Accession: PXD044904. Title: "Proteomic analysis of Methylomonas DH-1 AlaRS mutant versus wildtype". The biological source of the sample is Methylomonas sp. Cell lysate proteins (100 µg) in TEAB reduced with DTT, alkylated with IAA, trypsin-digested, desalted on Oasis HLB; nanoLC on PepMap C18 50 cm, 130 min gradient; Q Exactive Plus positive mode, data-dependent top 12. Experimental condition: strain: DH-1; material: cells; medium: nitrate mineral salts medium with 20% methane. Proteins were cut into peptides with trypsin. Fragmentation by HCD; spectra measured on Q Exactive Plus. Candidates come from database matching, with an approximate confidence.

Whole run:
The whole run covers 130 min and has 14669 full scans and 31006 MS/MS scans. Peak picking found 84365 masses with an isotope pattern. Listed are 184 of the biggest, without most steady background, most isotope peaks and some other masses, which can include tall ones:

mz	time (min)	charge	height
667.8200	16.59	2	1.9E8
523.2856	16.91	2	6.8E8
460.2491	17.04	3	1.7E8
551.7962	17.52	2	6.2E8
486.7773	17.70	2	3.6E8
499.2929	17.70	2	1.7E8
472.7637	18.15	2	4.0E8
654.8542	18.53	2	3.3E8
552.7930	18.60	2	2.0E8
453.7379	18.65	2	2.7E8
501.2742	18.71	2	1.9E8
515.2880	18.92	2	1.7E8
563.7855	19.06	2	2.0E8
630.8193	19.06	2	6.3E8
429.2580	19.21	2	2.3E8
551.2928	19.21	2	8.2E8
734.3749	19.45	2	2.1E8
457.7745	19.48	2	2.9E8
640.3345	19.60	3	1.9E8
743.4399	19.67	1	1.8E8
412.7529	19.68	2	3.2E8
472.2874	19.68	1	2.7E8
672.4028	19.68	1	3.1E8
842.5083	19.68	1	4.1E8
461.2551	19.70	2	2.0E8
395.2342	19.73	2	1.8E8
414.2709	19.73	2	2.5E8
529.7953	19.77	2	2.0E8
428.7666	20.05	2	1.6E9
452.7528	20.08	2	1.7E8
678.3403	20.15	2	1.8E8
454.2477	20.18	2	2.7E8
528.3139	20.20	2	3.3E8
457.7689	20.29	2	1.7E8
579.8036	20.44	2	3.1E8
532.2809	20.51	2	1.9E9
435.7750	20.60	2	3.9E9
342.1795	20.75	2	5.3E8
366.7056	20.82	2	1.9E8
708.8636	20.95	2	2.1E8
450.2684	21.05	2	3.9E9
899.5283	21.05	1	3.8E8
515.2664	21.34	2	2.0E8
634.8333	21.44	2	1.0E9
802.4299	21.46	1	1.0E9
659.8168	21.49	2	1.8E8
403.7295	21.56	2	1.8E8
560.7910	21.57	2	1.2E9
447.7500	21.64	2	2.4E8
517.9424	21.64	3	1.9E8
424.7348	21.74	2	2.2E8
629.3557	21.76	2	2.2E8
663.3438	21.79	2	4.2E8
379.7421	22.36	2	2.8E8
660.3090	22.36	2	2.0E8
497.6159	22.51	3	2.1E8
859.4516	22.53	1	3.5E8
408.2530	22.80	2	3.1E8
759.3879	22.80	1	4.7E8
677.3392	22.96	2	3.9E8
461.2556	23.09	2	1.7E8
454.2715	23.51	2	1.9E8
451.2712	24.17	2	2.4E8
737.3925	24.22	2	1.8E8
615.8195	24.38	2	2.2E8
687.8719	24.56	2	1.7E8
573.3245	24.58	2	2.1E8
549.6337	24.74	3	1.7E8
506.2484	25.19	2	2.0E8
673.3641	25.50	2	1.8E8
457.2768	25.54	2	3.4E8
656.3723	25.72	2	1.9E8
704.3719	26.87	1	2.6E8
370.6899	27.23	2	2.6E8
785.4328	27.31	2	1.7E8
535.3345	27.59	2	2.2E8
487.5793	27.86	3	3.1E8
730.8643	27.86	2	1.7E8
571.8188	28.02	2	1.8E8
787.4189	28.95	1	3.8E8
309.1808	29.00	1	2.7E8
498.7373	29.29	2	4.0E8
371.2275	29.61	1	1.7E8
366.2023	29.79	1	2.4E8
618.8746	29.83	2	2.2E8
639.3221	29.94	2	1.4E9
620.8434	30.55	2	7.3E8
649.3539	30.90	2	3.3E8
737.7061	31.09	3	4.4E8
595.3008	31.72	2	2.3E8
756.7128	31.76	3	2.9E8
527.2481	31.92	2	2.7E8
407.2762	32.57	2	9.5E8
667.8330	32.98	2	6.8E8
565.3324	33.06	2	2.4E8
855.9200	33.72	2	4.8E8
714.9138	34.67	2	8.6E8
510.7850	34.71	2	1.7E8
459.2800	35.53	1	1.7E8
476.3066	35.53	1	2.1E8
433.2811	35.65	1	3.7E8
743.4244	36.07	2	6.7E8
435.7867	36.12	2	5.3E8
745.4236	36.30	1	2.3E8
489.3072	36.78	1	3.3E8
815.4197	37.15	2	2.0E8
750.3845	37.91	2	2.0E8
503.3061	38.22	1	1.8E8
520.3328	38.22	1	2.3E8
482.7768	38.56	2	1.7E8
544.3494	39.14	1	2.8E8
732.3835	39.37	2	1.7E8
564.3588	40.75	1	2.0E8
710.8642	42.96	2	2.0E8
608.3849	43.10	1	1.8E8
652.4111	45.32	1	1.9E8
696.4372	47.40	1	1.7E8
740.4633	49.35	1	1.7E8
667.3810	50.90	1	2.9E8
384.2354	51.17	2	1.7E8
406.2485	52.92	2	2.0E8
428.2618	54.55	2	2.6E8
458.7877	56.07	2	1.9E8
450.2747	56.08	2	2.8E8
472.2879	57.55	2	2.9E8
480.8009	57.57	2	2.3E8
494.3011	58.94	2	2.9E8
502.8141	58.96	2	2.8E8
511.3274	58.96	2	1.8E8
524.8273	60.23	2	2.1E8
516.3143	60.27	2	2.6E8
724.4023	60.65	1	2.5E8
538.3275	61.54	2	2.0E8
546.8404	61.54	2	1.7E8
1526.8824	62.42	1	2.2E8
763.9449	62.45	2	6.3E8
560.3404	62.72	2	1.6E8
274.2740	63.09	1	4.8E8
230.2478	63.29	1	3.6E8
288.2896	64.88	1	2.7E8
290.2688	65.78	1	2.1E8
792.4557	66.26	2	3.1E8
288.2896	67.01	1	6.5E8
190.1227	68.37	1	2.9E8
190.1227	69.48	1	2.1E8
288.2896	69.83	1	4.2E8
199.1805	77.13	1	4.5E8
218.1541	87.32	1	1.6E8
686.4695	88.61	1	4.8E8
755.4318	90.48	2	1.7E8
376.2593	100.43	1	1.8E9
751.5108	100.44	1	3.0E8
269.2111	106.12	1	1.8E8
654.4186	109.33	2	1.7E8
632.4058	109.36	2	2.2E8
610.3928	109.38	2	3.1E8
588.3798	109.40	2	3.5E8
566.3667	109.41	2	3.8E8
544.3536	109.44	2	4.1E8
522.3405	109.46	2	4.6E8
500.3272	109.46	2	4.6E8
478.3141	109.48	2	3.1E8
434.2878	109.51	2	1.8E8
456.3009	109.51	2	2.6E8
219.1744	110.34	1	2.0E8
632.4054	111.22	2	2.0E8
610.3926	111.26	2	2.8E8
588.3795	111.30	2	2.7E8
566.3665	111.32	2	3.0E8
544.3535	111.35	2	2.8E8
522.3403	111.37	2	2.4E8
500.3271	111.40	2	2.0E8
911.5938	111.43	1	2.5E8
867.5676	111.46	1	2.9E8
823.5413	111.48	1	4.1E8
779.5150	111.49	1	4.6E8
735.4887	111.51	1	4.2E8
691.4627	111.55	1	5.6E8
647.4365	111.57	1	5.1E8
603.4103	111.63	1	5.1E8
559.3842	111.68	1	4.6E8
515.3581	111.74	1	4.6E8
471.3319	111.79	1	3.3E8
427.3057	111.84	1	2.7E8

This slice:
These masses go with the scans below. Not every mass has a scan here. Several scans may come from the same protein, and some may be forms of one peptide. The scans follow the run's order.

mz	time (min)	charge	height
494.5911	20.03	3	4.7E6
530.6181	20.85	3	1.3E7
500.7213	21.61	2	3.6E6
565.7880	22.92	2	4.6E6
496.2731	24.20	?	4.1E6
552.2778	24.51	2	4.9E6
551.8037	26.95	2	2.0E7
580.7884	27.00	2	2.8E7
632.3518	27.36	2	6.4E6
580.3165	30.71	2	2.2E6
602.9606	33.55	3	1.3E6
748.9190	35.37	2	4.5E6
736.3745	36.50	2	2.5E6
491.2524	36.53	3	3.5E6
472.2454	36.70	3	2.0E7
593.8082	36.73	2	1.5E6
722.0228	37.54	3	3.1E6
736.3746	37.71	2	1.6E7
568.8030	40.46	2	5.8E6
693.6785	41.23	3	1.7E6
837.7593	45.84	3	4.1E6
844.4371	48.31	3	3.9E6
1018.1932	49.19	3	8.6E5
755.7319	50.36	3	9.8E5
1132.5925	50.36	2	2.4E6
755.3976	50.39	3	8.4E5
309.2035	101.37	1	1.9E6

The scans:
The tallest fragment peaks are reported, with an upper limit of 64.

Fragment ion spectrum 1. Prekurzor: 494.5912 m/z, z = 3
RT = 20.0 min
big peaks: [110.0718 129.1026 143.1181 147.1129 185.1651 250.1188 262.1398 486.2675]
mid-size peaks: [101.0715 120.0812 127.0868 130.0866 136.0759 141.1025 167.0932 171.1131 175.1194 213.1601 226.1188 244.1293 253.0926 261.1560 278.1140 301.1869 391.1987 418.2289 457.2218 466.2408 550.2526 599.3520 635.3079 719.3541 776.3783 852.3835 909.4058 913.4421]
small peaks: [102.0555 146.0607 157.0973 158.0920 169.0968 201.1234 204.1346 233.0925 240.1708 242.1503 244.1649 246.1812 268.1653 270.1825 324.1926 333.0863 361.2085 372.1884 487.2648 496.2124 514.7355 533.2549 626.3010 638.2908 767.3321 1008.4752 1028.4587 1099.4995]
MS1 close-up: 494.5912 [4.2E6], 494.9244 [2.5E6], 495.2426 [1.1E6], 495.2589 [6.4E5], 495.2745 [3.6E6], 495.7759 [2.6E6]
Peak assignments: [(147.1129, "y1"), (262.1398, "y2"), (361.2085, "y3"), (418.2289, "y4"), (533.2549, "y5"), (719.3541, "y7"), (776.3783, "y8"), (913.4421, "y9"), (457.2218, "y9 2+"), (1028.4587, "y10"), (514.7355, "y10 2+"), (1099.4995, "y11"), (550.2526, "y11 2+"), (635.3079, "y13 2+"), (213.1601, "b2"), (270.1825, "b3"), (129.1026, "y1-H2O"), (130.0866, "y1-NH3"), (244.1293, "y2-H2O"), (626.3010, "y13-H2O 2+"), (185.1651, "a2"), (143.1181, "int(GL-CO)"), (157.0973, "int(VG)"), (171.1131, "int(GL)"), (242.1503, "int(GLA)"), (253.0926, "int(DH)"), (110.0718, "immonium H")]
Interpretation: LVGLADHGSVDGVDK
Match confidence: firm
Close rivals: none

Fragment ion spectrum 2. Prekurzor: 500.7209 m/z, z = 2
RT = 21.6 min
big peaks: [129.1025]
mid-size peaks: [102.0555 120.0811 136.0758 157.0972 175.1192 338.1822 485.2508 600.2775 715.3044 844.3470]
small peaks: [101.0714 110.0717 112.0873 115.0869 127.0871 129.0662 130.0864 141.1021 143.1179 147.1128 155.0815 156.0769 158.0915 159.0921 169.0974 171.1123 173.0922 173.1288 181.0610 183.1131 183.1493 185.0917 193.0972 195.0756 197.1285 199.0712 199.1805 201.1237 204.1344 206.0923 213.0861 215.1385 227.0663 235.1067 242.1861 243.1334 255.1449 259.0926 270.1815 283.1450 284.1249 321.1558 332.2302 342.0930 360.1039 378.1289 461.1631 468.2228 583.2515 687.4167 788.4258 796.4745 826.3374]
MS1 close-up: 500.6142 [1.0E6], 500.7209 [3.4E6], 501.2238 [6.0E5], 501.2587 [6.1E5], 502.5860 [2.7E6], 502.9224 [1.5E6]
Peak assignments: [(175.1192, "y1"), (338.1822, "y2"), (485.2508, "y3"), (600.2775, "y4"), (715.3044, "y5"), (844.3470, "y6"), (157.0972, "b2"), (158.0915, "y1-NH3"), (321.1558, "y2-NH3"), (468.2228, "y3-NH3"), (583.2515, "y4-NH3"), (129.1025, "a2"), (342.0930, "int(EDD-H2O)"), (360.1039, "int(EDD)"), (378.1289, "int(DDF)"), (102.0555, "immonium E"), (112.0873, "immonium R-NH3"), (120.0811, "immonium F"), (136.0758, "immonium Y")]
Interpretation: GVEDDFYR
Match confidence: good
Close rivals: none

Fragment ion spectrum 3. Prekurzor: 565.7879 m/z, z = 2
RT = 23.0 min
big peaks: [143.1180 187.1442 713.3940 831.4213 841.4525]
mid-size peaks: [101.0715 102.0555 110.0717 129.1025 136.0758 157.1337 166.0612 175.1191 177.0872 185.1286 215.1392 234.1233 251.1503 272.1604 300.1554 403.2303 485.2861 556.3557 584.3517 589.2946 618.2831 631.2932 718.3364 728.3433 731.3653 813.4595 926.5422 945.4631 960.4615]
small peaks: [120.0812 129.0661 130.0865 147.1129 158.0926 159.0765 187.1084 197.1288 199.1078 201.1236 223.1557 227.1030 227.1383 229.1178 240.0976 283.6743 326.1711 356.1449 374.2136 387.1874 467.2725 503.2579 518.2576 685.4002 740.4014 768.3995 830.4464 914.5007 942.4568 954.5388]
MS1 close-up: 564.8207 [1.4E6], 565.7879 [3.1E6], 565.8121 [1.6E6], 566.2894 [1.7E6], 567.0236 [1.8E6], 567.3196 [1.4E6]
Peak assignments: [(175.1191, "y1"), (403.2303, "y3"), (518.2576, "y4"), (589.2946, "y5"), (718.3364, "y6"), (831.4213, "y7"), (960.4615, "y8"), (300.1554, "b2"), (728.3433, "b6"), (158.0926, "y1-NH3"), (942.4568, "y8-H2O"), (143.1180, "a1"), (272.1604, "a2"), (102.0555, "immonium E")]
Interpretation: [+57.0215]-IELEADVER
Match confidence: good
Close rivals: none

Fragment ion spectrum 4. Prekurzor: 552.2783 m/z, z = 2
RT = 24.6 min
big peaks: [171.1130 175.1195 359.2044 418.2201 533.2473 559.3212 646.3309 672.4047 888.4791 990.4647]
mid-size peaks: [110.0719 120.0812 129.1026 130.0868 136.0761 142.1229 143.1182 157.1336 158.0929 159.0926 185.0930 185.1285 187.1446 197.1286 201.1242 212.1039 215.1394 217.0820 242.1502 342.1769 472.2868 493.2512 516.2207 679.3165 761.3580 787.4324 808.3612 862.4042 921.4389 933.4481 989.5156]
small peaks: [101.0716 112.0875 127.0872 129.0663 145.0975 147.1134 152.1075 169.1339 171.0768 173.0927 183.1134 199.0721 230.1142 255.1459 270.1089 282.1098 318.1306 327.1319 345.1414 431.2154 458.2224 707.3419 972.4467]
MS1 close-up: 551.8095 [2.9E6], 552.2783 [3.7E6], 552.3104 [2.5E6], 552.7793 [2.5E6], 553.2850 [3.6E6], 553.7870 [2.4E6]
Peak assignments: [(175.1195, "y1"), (418.2201, "y3"), (533.2473, "y4"), (646.3309, "y5"), (761.3580, "y6"), (862.4042, "y7"), (933.4481, "y8"), (990.4647, "y9"), (171.1130, "b2"), (242.1502, "b3"), (458.2224, "b5"), (158.0929, "y1-NH3"), (516.2207, "y4-NH3"), (972.4467, "y9-H2O"), (143.1182, "a2"), (101.0716, "int(GA-CO)"), (129.0663, "int(GA)"), (145.0975, "int(AT-CO)"), (173.0927, "int(AT)"), (199.0721, "int(TD-H2O)"), (212.1039, "int(GAT-H2O)"), (217.0820, "int(TD)"), (230.1142, "int(GAT)"), (345.1414, "int(GATD)"), (112.0875, "immonium R-NH3"), (159.0926, "immonium W")]
Interpretation: IGATDIDGWR
Match confidence: firm
Close rivals: none
Likely interfering peptide: LTTDISIPSR/2 at m/z 551.81, with b2 215.1394, y3 359.2044, b4 431.2154, y4 472.2868, y5 559.3212, y6 672.4047, y7 787.4324, y8 888.4791

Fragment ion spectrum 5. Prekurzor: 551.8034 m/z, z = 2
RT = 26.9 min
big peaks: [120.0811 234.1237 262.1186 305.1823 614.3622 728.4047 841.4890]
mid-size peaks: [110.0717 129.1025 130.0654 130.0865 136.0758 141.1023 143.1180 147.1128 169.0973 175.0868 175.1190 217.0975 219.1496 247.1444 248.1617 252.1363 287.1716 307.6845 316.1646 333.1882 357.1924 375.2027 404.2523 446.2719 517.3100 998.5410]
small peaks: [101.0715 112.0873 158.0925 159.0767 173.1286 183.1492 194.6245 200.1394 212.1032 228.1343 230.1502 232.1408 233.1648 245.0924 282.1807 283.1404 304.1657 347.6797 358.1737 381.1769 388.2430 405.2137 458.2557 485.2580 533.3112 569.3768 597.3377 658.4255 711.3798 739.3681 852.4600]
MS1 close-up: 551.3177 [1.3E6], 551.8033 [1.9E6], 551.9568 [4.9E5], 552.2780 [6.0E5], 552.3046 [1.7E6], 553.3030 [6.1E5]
Peak assignments: [(175.1190, "y1"), (232.1408, "y2"), (333.1882, "y3"), (446.2719, "y4"), (517.3100, "y5"), (614.3622, "y6"), (307.6845, "y6 2+"), (728.4047, "y7"), (841.4890, "y8"), (262.1186, "b2"), (375.2027, "b3"), (158.0925, "y1-NH3"), (316.1646, "y3-NH3"), (597.3377, "y6-NH3"), (711.3798, "y7-NH3"), (245.0924, "b2-NH3"), (357.1924, "b3-H2O"), (358.1737, "b3-NH3"), (234.1237, "a2"), (141.1023, "int(PA-CO)"), (159.0767, "int(TG)"), (169.0973, "int(PA)"), (200.1394, "int(LN-CO)"), (212.1032, "int(NP)"), (228.1343, "int(LN)"), (282.1807, "int(PAL)"), (283.1404, "int(NPA)"), (112.0873, "immonium R-NH3"), (120.0811, "immonium F")]
Interpretation: NFLNPALTGR
Match confidence: firm
Close rivals: none

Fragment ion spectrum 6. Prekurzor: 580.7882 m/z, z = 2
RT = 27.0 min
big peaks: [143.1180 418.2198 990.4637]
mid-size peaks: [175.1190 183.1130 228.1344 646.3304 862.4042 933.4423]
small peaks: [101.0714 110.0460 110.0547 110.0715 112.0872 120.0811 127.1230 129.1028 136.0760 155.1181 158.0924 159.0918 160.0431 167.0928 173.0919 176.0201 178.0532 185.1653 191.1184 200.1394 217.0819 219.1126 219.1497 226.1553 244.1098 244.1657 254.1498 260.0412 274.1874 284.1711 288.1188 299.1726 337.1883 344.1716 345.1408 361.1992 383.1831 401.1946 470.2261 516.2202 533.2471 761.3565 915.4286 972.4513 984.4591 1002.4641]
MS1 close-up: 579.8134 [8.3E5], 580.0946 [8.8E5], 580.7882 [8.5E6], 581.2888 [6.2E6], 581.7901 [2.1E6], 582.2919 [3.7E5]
Relative to scan 4, this peptide measures about 57.02 Da heavier. The peaks in common include that scan's y1, y3, y4, y5, y6, y7, y8 and y9. Shifted by that mass: scan 4's b2 to 228.1344, b3 to 299.1726.
Peak assignments: [(175.1190, "y1"), (361.1992, "y2"), (418.2198, "y3"), (533.2471, "y4"), (646.3304, "y5"), (761.3565, "y6"), (862.4042, "y7"), (933.4423, "y8"), (990.4637, "y9"), (228.1344, "b2"), (299.1726, "b3"), (158.0924, "y1-NH3"), (344.1716, "y2-NH3"), (401.1946, "y3-NH3"), (516.2202, "y4-NH3"), (915.4286, "y8-H2O"), (972.4513, "y9-H2O"), (143.1180, "a1"), (200.1394, "a2"), (173.0919, "int(AT)"), (217.0819, "int(TD)"), (244.1098, "int(GW)"), (288.1188, "int(ATD)"), (345.1408, "int(GATD)"), (112.0872, "immonium R-NH3"), (159.0918, "immonium W")]
Interpretation: [+57.0215]-IGATDIDGWR
Match confidence: fair
Close rivals: none

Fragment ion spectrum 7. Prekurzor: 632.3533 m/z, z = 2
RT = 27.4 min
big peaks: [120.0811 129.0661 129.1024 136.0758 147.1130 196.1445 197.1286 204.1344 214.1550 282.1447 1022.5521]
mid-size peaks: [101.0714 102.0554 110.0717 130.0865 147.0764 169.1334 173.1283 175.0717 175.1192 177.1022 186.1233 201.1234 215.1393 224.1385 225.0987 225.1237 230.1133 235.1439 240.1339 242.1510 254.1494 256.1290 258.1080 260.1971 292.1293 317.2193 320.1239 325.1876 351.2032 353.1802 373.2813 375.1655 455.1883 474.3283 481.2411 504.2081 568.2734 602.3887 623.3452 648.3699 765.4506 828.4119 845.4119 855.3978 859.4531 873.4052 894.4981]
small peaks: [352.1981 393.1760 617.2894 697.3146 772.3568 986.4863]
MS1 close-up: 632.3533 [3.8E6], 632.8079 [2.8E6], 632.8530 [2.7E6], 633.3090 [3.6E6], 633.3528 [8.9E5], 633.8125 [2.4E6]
Peak assignments: [(147.1130, "y1"), (260.1971, "y2"), (373.2813, "y3"), (474.3283, "y4"), (602.3887, "y5"), (765.4506, "y6"), (894.4981, "y7"), (1022.5521, "y9"), (242.1510, "b2"), (129.1024, "y1-H2O"), (130.0865, "y1-NH3"), (224.1385, "b2-H2O"), (225.1237, "b2-NH3"), (282.1447, "b3-NH3"), (352.1981, "b4-H2O"), (353.1802, "b4-NH3"), (481.2411, "b5-H2O"), (772.3568, "b7-H2O"), (873.4052, "b8-H2O"), (986.4863, "b9-H2O"), (101.0714, "a1"), (214.1550, "a2"), (623.3452, "prec-H2O 2+"), (129.0661, "int(GA)"), (197.1286, "int(TL-H2O)"), (215.1393, "int(TL)"), (230.1133, "int(QT)"), (258.1080, "int(GAE)"), (292.1293, "int(YQ)"), (375.1655, "int(YQT-H2O)"), (393.1760, "int(YQT)"), (102.0554, "immonium E"), (136.0758, "immonium Y")]
Interpretation: QIGAEYQTLLK
Match confidence: firm
Close rivals: none

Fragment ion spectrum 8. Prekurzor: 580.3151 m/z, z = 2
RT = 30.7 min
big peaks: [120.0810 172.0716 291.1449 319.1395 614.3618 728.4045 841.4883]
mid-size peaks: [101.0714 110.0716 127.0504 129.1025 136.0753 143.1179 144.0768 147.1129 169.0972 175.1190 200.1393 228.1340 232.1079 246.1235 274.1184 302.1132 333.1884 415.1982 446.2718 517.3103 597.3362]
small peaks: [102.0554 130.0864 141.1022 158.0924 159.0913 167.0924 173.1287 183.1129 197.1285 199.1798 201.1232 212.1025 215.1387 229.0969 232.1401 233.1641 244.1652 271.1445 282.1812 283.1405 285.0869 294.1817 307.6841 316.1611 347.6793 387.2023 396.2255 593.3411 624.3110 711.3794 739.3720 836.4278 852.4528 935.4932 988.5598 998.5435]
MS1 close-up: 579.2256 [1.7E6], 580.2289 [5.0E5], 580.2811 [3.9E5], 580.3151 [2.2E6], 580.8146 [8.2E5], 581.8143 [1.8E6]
Compared with scan 5, this peptide measures about 57.02 Da heavier. The peaks in common include that scan's y2, y3, y4, y5, y6, y6 2+, y7 and y8. Shifted by that mass: scan 5's b2 to 319.1395.
Peak assignments: [(175.1190, "y1"), (232.1401, "y2"), (333.1884, "y3"), (446.2718, "y4"), (517.3103, "y5"), (614.3618, "y6"), (307.6841, "y6 2+"), (728.4045, "y7"), (841.4883, "y8"), (988.5598, "y9"), (172.0716, "b1"), (319.1395, "b2"), (158.0924, "y1-NH3"), (316.1611, "y3-NH3"), (597.3362, "y6-NH3"), (711.3794, "y7-NH3"), (302.1132, "b2-NH3"), (415.1982, "b3-NH3"), (144.0768, "a1"), (291.1449, "a2"), (141.1022, "int(PA-CO)"), (169.0972, "int(PA)"), (197.1285, "int(LT-H2O)"), (200.1393, "int(LN-CO)"), (212.1025, "int(NP)"), (215.1387, "int(LT)"), (228.1340, "int(LN)"), (282.1812, "int(PAL)"), (283.1405, "int(NPA)"), (396.2255, "int(LNPA)"), (120.0810, "immonium F")]
Interpretation: [+57.0215]-NFLNPALTGR
Match confidence: good
Close rivals: none

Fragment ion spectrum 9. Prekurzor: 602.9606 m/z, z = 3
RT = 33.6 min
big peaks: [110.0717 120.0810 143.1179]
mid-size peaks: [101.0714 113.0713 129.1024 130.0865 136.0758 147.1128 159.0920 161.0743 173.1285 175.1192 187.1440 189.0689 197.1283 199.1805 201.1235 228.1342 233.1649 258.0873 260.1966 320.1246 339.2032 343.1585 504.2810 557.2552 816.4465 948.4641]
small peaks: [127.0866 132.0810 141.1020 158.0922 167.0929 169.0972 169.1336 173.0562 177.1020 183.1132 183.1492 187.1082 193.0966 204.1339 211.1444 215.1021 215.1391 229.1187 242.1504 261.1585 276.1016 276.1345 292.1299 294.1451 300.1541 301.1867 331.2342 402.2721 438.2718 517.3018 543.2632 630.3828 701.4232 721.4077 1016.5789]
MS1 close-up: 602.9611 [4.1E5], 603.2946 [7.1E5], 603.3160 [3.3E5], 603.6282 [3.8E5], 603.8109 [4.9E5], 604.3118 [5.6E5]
Peak assignments: [(147.1128, "y1"), (260.1966, "y2"), (948.4641, "y9"), (543.2632, "y10 2+"), (173.0562, "b2"), (320.1246, "b3"), (129.1024, "y1-H2O"), (130.0865, "y1-NH3"), (292.1299, "a3"), (110.0717, "immonium H"), (120.0810, "immonium F")]
Interpretation: N[+0.9840]GFIFAAHSTNDDGVLK
Match confidence: fair
Close rivals: none

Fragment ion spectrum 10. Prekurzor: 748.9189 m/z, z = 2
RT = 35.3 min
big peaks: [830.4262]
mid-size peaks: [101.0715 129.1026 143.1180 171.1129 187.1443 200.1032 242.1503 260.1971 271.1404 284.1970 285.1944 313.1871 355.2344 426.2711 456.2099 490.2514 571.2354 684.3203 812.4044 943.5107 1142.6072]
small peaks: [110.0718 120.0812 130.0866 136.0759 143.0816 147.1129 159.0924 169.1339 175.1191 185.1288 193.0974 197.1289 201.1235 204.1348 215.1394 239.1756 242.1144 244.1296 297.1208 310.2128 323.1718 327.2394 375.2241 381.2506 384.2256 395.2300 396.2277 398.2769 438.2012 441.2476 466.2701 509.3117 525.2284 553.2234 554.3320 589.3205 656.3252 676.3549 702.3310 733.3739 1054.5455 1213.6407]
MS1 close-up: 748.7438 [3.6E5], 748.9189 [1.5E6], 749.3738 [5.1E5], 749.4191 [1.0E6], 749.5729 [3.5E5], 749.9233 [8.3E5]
Peak assignments: [(147.1129, "y1"), (260.1971, "y2"), (375.2241, "y3"), (490.2514, "y4"), (589.3205, "y5"), (676.3549, "y6"), (733.3739, "y7"), (830.4262, "y8"), (943.5107, "y9"), (1142.6072, "y11"), (1213.6407, "y12"), (171.1129, "b2"), (284.1970, "b3"), (355.2344, "b4"), (426.2711, "b5"), (554.3320, "b6"), (129.1026, "y1-H2O"), (130.0866, "y1-NH3"), (1054.5455, "y10-NH3"), (143.1180, "a2"), (327.2394, "a4"), (398.2769, "a5"), (143.0816, "int(AA)"), (185.1288, "int(LA)"), (200.1032, "int(AQ)"), (242.1144, "int(PGS)"), (242.1503, "int(QI)"), (244.1296, "int(GSV)"), (271.1404, "int(AAQ)"), (313.1871, "int(AQI)"), (384.2256, "int(LAAQ)"), (396.2277, "int(QIPG)"), (456.2099, "int(PGSVD)"), (571.2354, "int(PGSVDD)"), (101.0715, "immonium Q")]
Interpretation: GLLAAQIPGSVDDLK
Match confidence: firm
Close rivals: none

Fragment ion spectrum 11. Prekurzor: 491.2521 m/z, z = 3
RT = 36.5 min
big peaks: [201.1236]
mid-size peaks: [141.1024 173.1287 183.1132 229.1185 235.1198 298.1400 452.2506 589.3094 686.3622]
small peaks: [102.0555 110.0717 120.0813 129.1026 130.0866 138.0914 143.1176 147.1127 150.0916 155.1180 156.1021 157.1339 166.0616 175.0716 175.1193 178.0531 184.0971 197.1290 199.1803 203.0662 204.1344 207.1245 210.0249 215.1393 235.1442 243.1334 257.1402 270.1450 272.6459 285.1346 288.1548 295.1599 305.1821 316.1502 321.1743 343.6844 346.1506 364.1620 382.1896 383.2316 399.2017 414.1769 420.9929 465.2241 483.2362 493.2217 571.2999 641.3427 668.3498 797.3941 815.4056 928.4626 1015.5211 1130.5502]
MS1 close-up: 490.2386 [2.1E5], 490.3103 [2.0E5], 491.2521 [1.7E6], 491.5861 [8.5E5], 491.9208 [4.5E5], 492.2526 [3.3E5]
Peak assignments: nothing assigned
Interpretation: not identified

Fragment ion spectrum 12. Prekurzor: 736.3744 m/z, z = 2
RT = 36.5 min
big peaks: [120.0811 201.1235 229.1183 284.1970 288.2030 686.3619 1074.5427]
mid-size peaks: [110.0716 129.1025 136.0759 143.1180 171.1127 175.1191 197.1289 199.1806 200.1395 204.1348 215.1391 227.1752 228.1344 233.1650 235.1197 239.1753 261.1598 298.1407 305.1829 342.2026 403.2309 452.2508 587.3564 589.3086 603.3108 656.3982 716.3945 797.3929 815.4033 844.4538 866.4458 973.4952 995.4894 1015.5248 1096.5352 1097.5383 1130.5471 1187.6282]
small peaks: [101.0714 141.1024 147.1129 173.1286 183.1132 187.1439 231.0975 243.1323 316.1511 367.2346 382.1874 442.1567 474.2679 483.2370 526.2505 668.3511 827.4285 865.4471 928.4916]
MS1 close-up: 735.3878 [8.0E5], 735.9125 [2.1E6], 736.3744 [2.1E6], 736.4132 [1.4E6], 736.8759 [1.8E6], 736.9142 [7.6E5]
Peak assignments: nothing assigned
Interpretation: unidentified

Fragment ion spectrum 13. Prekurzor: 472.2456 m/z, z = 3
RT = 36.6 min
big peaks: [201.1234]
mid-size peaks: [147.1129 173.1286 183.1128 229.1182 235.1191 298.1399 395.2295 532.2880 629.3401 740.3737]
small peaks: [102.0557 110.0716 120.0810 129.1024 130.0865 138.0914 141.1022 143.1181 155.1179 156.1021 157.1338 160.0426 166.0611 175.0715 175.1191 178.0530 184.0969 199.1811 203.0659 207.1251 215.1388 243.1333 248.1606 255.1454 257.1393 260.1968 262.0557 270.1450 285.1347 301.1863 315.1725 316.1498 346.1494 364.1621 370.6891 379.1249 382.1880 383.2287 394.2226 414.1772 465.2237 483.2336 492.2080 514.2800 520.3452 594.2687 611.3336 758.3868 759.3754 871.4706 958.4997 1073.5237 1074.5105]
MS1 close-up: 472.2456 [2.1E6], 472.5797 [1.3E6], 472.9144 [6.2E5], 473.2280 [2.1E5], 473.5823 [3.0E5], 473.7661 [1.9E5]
Peak assignments: [(147.1129, "y1"), (248.1606, "y2"), (395.2295, "y3"), (532.2880, "y4"), (629.3401, "y5"), (315.1725, "y5 2+"), (758.3868, "y6"), (871.4706, "y7"), (958.4997, "y8"), (1073.5237, "y9"), (229.1182, "b2"), (129.1024, "y1-H2O"), (130.0865, "y1-NH3"), (514.2800, "y4-H2O"), (611.3336, "y5-H2O"), (740.3737, "y6-H2O"), (370.6891, "y6-H2O 2+"), (201.1234, "a2"), (175.0715, "int(DS-CO)"), (203.0659, "int(DS)"), (207.1251, "int(PH-CO)"), (215.1388, "int(IE-CO)"), (235.1191, "int(PH)"), (243.1333, "int(IE)"), (257.1393, "int(HF-CO)"), (285.1347, "int(HF)"), (298.1399, "int(LDS-H2O)"), (316.1498, "int(LDS)"), (346.1494, "int(EPH-H2O)"), (364.1621, "int(EPH)"), (382.1880, "int(PHF)"), (483.2336, "int(PHFT)"), (102.0557, "immonium E"), (110.0716, "immonium H"), (120.0810, "immonium F")]
Interpretation: DLLDSIEPHFTK
Match confidence: fair
Close rivals: DILDSIEPHFTK, speculative
The I/L forms fit the peaks equally well.

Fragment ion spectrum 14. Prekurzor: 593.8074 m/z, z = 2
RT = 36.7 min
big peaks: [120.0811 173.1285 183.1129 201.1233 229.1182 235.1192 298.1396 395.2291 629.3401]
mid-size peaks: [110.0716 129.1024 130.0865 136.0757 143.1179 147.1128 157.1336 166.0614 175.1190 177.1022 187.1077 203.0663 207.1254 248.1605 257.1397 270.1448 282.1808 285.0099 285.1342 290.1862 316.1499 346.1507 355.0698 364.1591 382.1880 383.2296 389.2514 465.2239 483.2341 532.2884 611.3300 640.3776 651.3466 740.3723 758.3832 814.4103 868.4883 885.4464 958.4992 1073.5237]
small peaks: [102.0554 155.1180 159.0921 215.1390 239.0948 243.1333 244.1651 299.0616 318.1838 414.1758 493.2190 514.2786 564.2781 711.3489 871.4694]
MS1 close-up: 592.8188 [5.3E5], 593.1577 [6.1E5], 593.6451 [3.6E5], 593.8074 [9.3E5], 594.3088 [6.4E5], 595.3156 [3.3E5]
Peak assignments: [(147.1128, "y1"), (248.1605, "y2"), (395.2291, "y3"), (532.2884, "y4"), (629.3401, "y5"), (758.3832, "y6"), (871.4694, "y7"), (958.4992, "y8"), (1073.5237, "y9"), (229.1182, "b2"), (316.1499, "b3"), (129.1024, "y1-H2O"), (130.0865, "y1-NH3"), (514.2786, "y4-H2O"), (611.3300, "y5-H2O"), (740.3723, "y6-H2O"), (298.1396, "b3-H2O"), (201.1233, "a2"), (203.0663, "int(DS)"), (207.1254, "int(PH-CO)"), (215.1390, "int(IE-CO)"), (235.1192, "int(PH)"), (243.1333, "int(IE)"), (257.1397, "int(HF-CO)"), (285.1342, "int(HF)"), (346.1507, "int(EPH-H2O)"), (364.1591, "int(EPH)"), (382.1880, "int(PHF)"), (483.2341, "int(PHFT)"), (102.0554, "immonium E"), (110.0716, "immonium H"), (120.0811, "immonium F")]
Interpretation: LDSIEPHFTK
Match confidence: firm
Close rivals: none

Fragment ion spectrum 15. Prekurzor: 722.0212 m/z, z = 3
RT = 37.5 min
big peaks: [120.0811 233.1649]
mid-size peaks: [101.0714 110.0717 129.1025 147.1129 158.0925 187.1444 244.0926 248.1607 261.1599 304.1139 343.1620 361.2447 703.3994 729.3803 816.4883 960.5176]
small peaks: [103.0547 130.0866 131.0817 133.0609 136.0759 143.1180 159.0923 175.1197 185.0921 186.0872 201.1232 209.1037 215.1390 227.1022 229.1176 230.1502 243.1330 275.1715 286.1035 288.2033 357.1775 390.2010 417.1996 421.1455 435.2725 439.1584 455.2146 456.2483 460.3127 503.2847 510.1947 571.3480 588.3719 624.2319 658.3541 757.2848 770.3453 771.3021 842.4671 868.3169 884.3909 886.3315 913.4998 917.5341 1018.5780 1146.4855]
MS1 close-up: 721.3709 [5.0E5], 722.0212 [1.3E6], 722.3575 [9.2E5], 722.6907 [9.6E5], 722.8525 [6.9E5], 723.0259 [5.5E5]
Peak assignments: [(147.1129, "y1"), (248.1607, "y2"), (361.2447, "y3"), (460.3127, "y4"), (588.3719, "y5"), (703.3994, "y6"), (816.4883, "y7"), (917.5341, "y8"), (1018.5780, "y9"), (261.1599, "b2"), (390.2010, "b3"), (770.3453, "b7"), (884.3909, "b8"), (1146.4855, "b10"), (129.1025, "y1-H2O"), (130.0866, "y1-NH3"), (230.1502, "y2-H2O"), (571.3480, "y5-NH3"), (233.1649, "a2"), (158.0925, "int(AN-CO)"), (186.0872, "int(AN)"), (187.1444, "int(TI-CO)"), (201.1232, "int(ID-CO)"), (209.1037, "int(HA)"), (215.1390, "int(TI)"), (229.1176, "int(ID)"), (243.1330, "int(LE)"), (244.0926, "int(DQ)"), (343.1620, "int(DQV)"), (357.1775, "int(IDQ)"), (439.1584, "int(EGDH)"), (456.2483, "int(IDQV)"), (101.0714, "immonium Q"), (110.0717, "immonium H"), (120.0811, "immonium F")]
Interpretation: FLEGDHANFDTTIDQVLTK
Match confidence: firm
Close rivals: none

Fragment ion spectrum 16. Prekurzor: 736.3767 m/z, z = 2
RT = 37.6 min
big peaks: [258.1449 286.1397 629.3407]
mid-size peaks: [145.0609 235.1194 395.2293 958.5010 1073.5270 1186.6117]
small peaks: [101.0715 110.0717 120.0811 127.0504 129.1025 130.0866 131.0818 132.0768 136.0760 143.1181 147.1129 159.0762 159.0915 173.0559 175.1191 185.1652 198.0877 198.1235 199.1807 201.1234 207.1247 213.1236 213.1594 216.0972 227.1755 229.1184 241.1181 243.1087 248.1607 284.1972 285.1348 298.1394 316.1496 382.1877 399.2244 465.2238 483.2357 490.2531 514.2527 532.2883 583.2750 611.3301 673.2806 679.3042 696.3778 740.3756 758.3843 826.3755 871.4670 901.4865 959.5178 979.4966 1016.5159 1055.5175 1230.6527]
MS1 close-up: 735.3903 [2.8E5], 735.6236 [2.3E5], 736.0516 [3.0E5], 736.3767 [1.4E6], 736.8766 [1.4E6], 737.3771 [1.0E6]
Peak assignments: [(147.1129, "y1"), (248.1607, "y2"), (395.2293, "y3"), (532.2883, "y4"), (629.3407, "y5"), (758.3843, "y6"), (871.4670, "y7"), (958.5010, "y8"), (1073.5270, "y9"), (1186.6117, "y10"), (173.0559, "b1"), (286.1397, "b2"), (399.2244, "b3"), (514.2527, "b4"), (129.1025, "y1-H2O"), (130.0866, "y1-NH3"), (611.3301, "y5-H2O"), (740.3756, "y6-H2O"), (1055.5175, "y9-H2O"), (583.2750, "b5-H2O"), (145.0609, "a1"), (258.1449, "a2"), (199.1807, "int(IL-CO)"), (201.1234, "int(SI)"), (207.1247, "int(PH-CO)"), (227.1755, "int(IL)"), (229.1184, "int(LD)"), (235.1194, "int(PH)"), (285.1348, "int(HF)"), (298.1394, "int(LDS-H2O)"), (316.1496, "int(LDS)"), (382.1877, "int(PHF)"), (483.2357, "int(PHFT)"), (110.0717, "immonium H"), (120.0811, "immonium F")]
Interpretation: [+57.0215]-DILDSIEPHFTK
Match confidence: tentative
Close rivals: [+57.0215]-DLLDSIEPHFTK, tentative
The I/L forms fit the peaks equally well.

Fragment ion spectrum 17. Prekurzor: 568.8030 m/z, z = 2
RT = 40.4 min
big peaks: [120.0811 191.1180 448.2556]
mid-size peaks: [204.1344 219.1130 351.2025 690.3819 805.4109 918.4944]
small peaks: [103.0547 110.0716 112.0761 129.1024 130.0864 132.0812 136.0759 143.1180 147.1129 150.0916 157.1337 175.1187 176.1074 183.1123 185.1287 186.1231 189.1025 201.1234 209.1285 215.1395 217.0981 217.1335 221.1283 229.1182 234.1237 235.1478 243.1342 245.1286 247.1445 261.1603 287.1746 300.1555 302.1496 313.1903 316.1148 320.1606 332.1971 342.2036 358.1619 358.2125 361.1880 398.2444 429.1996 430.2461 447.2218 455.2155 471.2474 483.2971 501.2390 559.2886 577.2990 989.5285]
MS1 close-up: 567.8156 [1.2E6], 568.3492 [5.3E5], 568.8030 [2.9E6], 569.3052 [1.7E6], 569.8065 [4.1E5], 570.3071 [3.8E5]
Peak assignments: [(147.1129, "y1"), (204.1344, "y2"), (351.2025, "y3"), (448.2556, "y4"), (577.2990, "y5"), (690.3819, "y6"), (805.4109, "y7"), (918.4944, "y8"), (989.5285, "y9"), (219.1130, "b2"), (332.1971, "b3"), (447.2218, "b4"), (129.1024, "y1-H2O"), (130.0864, "y1-NH3"), (186.1231, "y2-H2O"), (430.2461, "y4-H2O"), (559.2886, "y5-H2O"), (191.1180, "a2"), (157.1337, "int(AL-CO)"), (185.1287, "int(AL)"), (201.1234, "int(LD-CO)"), (215.1395, "int(LE-CO)"), (217.1335, "int(PF-CO)"), (229.1182, "int(LD)"), (243.1342, "int(LE)"), (245.1286, "int(PF)"), (300.1555, "int(ALD)"), (302.1496, "int(PFG)"), (342.2036, "int(LDL)"), (358.1619, "int(DLE)"), (455.2155, "int(DLEP)"), (471.2474, "int(LDLE)"), (120.0811, "immonium F")]
Interpretation: FALDLEPFGK
Match confidence: firm
Close rivals: none

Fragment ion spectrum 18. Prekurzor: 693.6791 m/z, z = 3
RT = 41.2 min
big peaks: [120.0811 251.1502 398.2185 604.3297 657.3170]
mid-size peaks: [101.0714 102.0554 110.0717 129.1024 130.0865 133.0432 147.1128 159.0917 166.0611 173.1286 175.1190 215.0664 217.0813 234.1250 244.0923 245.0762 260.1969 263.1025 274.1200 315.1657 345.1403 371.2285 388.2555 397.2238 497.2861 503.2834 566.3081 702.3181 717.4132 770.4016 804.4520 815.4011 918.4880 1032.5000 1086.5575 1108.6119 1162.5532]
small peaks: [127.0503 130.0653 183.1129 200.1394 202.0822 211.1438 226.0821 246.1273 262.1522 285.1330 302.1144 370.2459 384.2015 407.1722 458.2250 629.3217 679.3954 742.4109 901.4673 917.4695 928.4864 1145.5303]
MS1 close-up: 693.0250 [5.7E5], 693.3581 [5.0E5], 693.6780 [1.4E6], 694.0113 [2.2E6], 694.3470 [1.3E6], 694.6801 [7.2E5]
Peak assignments: [(147.1128, "y1"), (260.1969, "y2"), (388.2555, "y3"), (503.2834, "y4"), (604.3297, "y5"), (717.4132, "y6"), (804.4520, "y7"), (918.4880, "y8"), (1162.5532, "y10"), (251.1502, "b2"), (398.2185, "b3"), (497.2861, "b4"), (657.3170, "b5"), (770.4016, "b6"), (917.4695, "b7"), (1032.5000, "b8"), (129.1024, "y1-H2O"), (130.0865, "y1-NH3"), (370.2459, "y3-H2O"), (371.2285, "y3-NH3"), (901.4673, "y8-NH3"), (1145.5303, "y10-NH3"), (629.3217, "a5"), (742.4109, "a6"), (202.0822, "int(NS)"), (217.0813, "int(TD)"), (226.0821, "int(EN-H2O)"), (244.0923, "int(EN)"), (245.0762, "int(DE)"), (246.1273, "int(C[+57.0215]L-CO)"), (263.1025, "int(FD)"), (274.1200, "int(C[+57.0215]L)"), (285.1330, "int(HF)"), (315.1657, "int(NSL)"), (345.1403, "int(TDQ)"), (384.2015, "int(HFV)"), (407.1722, "int(FVC[+57.0215])"), (458.2250, "int(LTDQ)"), (101.0714, "immonium Q"), (102.0554, "immonium E"), (110.0717, "immonium H"), (120.0811, "immonium F"), (133.0432, "immonium C(cam)")]
Interpretation: IHFVC[+57.0215]LFDENSLTDQLK
Match confidence: firm
Close rivals: none

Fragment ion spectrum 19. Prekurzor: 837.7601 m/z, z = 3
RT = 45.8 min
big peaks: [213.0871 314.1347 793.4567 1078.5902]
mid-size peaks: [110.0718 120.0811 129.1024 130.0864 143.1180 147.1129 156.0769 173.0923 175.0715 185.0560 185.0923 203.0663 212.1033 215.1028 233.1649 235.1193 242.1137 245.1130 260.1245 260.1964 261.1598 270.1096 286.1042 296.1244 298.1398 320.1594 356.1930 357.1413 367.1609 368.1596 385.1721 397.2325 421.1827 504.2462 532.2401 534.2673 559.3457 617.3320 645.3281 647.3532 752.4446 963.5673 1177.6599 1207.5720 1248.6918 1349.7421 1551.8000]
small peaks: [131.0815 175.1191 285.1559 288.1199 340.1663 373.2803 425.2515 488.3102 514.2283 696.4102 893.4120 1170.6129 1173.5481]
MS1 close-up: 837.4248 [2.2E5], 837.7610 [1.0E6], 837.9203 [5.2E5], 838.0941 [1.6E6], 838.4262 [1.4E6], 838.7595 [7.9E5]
Peak assignments: [(147.1129, "y1"), (260.1964, "y2"), (373.2803, "y3"), (488.3102, "y4"), (559.3457, "y5"), (696.4102, "y6"), (793.4567, "y7"), (397.2325, "y7 2+"), (963.5673, "y9"), (1078.5902, "y10"), (1177.6599, "y11"), (1248.6918, "y12"), (1349.7421, "y13"), (1551.8000, "y15"), (203.0663, "b2"), (129.1024, "y1-H2O"), (130.0864, "y1-NH3"), (185.0560, "b2-H2O"), (298.1398, "b3-H2O"), (175.0715, "a2"), (173.0923, "int(TA)"), (185.0923, "int(PD-CO)"), (213.0871, "int(PD)"), (215.1028, "int(VD)"), (233.1649, "int(FL-CO)"), (235.1193, "int(PH)"), (261.1598, "int(FL)"), (270.1096, "int(DTA-H2O)"), (288.1199, "int(DTA)"), (296.1244, "int(PDT-H2O)"), (314.1347, "int(PDT)"), (320.1594, "int(TAF)"), (385.1721, "int(PDTA)"), (421.1827, "int(PHAD)"), (532.2401, "int(PDTAF)"), (534.2673, "int(PHADL)"), (645.3281, "int(PDTAFL)"), (647.3532, "int(PHADLL)"), (110.0718, "immonium H"), (120.0811, "immonium F")]
Interpretation: DSLPDTAFLSDTAVDGLPHADLLK
Match confidence: firm
Close rivals: none

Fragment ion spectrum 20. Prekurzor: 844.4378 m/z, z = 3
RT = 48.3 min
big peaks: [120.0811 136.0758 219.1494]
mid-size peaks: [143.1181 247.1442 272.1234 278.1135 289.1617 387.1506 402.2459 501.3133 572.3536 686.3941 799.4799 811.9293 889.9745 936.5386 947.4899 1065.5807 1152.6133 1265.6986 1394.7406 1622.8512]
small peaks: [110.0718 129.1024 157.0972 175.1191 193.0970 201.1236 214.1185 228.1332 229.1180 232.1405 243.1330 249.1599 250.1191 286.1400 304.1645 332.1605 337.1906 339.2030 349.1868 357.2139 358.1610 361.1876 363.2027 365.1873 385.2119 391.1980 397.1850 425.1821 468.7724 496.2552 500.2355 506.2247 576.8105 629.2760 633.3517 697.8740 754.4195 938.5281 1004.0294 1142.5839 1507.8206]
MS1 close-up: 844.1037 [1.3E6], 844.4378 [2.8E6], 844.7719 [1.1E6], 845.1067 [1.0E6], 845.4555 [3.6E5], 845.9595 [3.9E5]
Peak assignments: [(175.1191, "y1"), (232.1405, "y2"), (289.1617, "y3"), (402.2459, "y4"), (501.3133, "y5"), (572.3536, "y6"), (686.3941, "y7"), (799.4799, "y8"), (936.5386, "y9"), (468.7724, "y9 2+"), (1065.5807, "y10"), (1152.6133, "y11"), (576.8105, "y11 2+"), (1265.6986, "y12"), (633.3517, "y12 2+"), (1394.7406, "y13"), (697.8740, "y13 2+"), (1507.8206, "y14"), (754.4195, "y14 2+"), (1622.8512, "y15"), (811.9293, "y15 2+"), (889.9745, "y17 2+"), (947.4899, "y18 2+"), (1004.0294, "y19 2+"), (1142.5839, "y22 2+"), (247.1442, "b2"), (304.1645, "b3"), (361.1876, "b4"), (219.1494, "a2"), (129.1024, "int(VG-CO)"), (157.0972, "int(VG)"), (201.1236, "int(LS)"), (214.1185, "int(VGG)"), (228.1332, "int(LN)"), (229.1180, "int(LD)"), (243.1330, "int(IE)"), (272.1234, "int(DGV)"), (278.1135, "int(GGY)"), (286.1400, "int(LDG)"), (358.1610, "int(DIE)"), (387.1506, "int(DGVD)"), (391.1980, "int(GGYL)"), (110.0718, "immonium H"), (120.0811, "immonium F"), (136.0758, "immonium Y")]
Interpretation: FVGGYLDGVDIELSEHLNAVIGGR as its M+1 isotope
Match confidence: firm
Close rivals: none

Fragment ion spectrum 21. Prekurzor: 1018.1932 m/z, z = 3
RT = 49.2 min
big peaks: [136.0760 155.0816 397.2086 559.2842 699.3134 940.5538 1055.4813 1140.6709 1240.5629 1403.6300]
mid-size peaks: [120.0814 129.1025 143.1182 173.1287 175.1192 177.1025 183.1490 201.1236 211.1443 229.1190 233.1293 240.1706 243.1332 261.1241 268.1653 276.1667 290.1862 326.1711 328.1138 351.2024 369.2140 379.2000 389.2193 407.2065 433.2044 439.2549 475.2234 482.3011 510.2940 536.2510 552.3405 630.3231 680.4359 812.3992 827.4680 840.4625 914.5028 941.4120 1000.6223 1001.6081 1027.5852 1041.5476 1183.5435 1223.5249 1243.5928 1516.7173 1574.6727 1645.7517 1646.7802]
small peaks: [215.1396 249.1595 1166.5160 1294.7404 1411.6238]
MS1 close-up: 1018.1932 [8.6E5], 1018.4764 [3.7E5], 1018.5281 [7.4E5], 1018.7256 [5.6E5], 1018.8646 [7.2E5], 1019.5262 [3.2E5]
Peak assignments: [(175.1192, "y1"), (276.1667, "y2"), (407.2065, "y3"), (536.2510, "y4"), (699.3134, "y5"), (812.3992, "y6"), (1055.4813, "y8"), (1183.5435, "y9"), (1240.5629, "y10"), (1403.6300, "y11"), (1516.7173, "y12"), (1645.7517, "y13"), (201.1236, "b2"), (914.5028, "b8"), (1027.5852, "b9"), (1140.6709, "b10"), (1294.7404, "b12"), (1166.5160, "y9-NH3"), (173.1287, "a2"), (155.0816, "int(PG)"), (183.1490, "int(PI-CO)"), (211.1443, "int(PI)"), (215.1396, "int(IE-CO)"), (229.1190, "int(ID)"), (233.1293, "int(PY-CO)"), (243.1332, "int(IE)"), (261.1241, "int(PY)"), (268.1653, "int(LPG)"), (326.1711, "int(PID)"), (389.2193, "int(PYK)"), (397.2086, "int(PGIE)"), (439.2549, "int(PIDI)"), (510.2940, "int(PGIEL)"), (552.3405, "int(PIDIL)"), (136.0760, "immonium Y")]
Interpretation: VTPYKPIDILPGIELYGQNEIYEMTR
Match confidence: firm
Close rivals: none

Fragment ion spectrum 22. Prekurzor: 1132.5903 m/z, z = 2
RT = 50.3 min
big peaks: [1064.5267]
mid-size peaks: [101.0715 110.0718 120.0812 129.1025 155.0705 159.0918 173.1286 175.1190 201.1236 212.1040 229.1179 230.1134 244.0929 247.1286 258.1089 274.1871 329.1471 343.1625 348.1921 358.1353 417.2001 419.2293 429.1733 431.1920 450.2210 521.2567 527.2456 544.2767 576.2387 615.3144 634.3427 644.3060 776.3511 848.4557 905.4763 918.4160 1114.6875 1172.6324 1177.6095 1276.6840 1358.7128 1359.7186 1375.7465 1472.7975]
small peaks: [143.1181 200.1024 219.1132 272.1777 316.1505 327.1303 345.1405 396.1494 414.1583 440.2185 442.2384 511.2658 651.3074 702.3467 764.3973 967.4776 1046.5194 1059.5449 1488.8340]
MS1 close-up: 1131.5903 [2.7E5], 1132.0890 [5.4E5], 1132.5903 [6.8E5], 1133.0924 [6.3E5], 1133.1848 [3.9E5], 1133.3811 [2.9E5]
Peak assignments: [(450.2210, "y4"), (521.2567, "y5"), (634.3427, "y6"), (967.4776, "y9"), (1064.5267, "y10"), (1177.6095, "y11"), (1276.6840, "y12"), (1375.7465, "y13"), (1488.8340, "y14"), (201.1236, "b2"), (348.1921, "b3"), (419.2293, "b4"), (776.3511, "b7"), (129.1025, "y1-H2O"), (1046.5194, "y10-H2O"), (1358.7128, "y13-NH3"), (644.3060, "b6-NH3"), (173.1286, "a2"), (200.1024, "int(AQ)"), (219.1132, "int(FA)"), (229.1179, "int(DI)"), (343.1625, "int(NDI)"), (358.1353, "int(QND)"), (429.1733, "int(AQND)"), (431.1920, "int(PGFE)"), (544.2767, "int(PGFEI)"), (615.3144, "int(PGFEIA)"), (101.0715, "immonium Q"), (120.0812, "immonium F"), (1359.7186, "y13-NH3 isotope")]
Interpretation: SLFAQNDIVVLPGFEIASSEK
Match confidence: firm
Close rivals: none

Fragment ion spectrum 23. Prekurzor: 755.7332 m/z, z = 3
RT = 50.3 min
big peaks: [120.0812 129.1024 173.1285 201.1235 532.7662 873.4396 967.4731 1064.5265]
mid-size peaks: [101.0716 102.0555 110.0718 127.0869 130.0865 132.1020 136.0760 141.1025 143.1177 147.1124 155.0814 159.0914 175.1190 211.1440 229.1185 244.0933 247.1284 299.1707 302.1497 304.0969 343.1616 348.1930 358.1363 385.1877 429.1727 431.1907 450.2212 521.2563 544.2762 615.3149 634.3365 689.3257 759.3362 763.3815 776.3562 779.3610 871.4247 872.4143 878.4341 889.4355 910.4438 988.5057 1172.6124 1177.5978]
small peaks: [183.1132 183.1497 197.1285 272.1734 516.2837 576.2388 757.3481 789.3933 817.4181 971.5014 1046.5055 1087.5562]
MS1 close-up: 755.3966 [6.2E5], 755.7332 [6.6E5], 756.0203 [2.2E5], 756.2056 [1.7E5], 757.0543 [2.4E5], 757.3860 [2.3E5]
Peak assignments: [(147.1124, "y1"), (450.2212, "y4"), (521.2563, "y5"), (634.3365, "y6"), (763.3815, "y7"), (910.4438, "y8"), (967.4731, "y9"), (1064.5265, "y10"), (532.7662, "y10 2+"), (1177.5978, "y11"), (201.1235, "b2"), (348.1930, "b3"), (776.3562, "b7"), (889.4355, "b8"), (988.5057, "b9"), (129.1024, "y1-H2O"), (130.0865, "y1-NH3"), (1046.5055, "y10-H2O"), (183.1132, "b2-H2O"), (759.3362, "b7-NH3"), (871.4247, "b8-H2O"), (872.4143, "b8-NH3"), (173.1285, "a2"), (127.0869, "int(PG-CO)"), (155.0814, "int(PG)"), (183.1497, "int(LP-CO)"), (211.1440, "int(LP)"), (229.1185, "int(DI)"), (302.1497, "int(PGF)"), (343.1616, "int(NDI)"), (358.1363, "int(QND)"), (429.1727, "int(AQND)"), (431.1907, "int(PGFE)"), (544.2762, "int(PGFEI)"), (615.3149, "int(PGFEIA)"), (101.0716, "immonium Q"), (102.0555, "immonium E"), (120.0812, "immonium F")]
Interpretation: SLFAQNDIVVLPGFEIASSEK as its M+1 isotope
Match confidence: firm
Close rivals: none

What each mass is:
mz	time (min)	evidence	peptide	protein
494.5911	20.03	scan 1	LVGLADHGSVDGVDK	DNA repair protein (A0A177NMQ8)
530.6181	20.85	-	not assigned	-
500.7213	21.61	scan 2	GVEDDFYR	DNA repair protein (A0A177NMQ8)
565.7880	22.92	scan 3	[+57.0215]-IELEADVER	DNA repair protein (A0A177NMQ8)
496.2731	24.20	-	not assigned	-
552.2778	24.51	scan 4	IGATDIDGWR	nqrB
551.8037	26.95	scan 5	NFLNPALTGR	nqrB
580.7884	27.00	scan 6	[+57.0215]-IGATDIDGWR (uncertain)	nqrB, if the peptide is right
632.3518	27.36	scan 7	QIGAEYQTLLK	DNA repair protein (A0A177NMQ8)
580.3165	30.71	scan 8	[+57.0215]-NFLNPALTGR	nqrB
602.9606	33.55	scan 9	N[+0.9840]GFIFAAHSTNDDGVLK (uncertain)	DNA repair protein (A0A177NMQ8), if the peptide is right
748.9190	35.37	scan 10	GLLAAQIPGSVDDLK	DNA repair protein (A0A177NMQ8)
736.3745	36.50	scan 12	not assigned	-
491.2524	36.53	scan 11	not assigned	-
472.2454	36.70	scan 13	DLLDSIEPHFTK (I or L uncertain)	nqrB
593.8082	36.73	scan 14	LDSIEPHFTK	nqrB
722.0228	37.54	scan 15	FLEGDHANFDTTIDQVLTK	DNA repair protein (A0A177NMQ8)
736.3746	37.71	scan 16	[+57.0215]-DILDSIEPHFTK (I or L uncertain)	nqrB
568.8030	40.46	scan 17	FALDLEPFGK	DNA repair protein (A0A177NMQ8)
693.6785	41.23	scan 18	IHFVC[+57.0215]LFDENSLTDQLK	DNA repair protein (A0A177NMQ8)
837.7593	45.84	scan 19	DSLPDTAFLSDTAVDGLPHADLLK	DNA repair protein (A0A177NMQ8)
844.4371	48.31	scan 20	FVGGYLDGVDIELSEHLNAVIGGR as its M+1 isotope	DNA repair protein (A0A177NMQ8)
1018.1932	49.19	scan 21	VTPYKPIDILPGIELYGQNEIYEMTR	DNA repair protein (A0A177NMQ8)
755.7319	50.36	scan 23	SLFAQNDIVVLPGFEIASSEK as its M+1 isotope	DNA repair protein (A0A177NMQ8)
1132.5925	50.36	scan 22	SLFAQNDIVVLPGFEIASSEK	DNA repair protein (A0A177NMQ8)
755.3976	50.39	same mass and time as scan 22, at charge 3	SLFAQNDIVVLPGFEIASSEK	DNA repair protein (A0A177NMQ8)
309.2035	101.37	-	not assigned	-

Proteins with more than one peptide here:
- Scans 1, 2, 3, 7, 10, 15, 17, 18, 19, 20, 21, 22 and 23: 12 peptides of DNA repair protein (A1507_07985, A0A177NMQ8, Methylomonas koyamae). These scans cover residues 57-71, 74-111, 170-192, 271-294, 307-316, 370-395, 407-425, 441-449, 501-524 and 590-600 of its 889 residues. Scan 9 may belong here too.
- Scans 4, 5, 8, 13, 14 and 16: 5 peptides of Na(+)-translocating NADH-quinone reductase subunit B (nqrB, A0A291IKU7, Methylomonas koyamae). These scans cover residues 5-16, 86-95 and 191-200 of its 399 residues. Scan 6 may belong here too.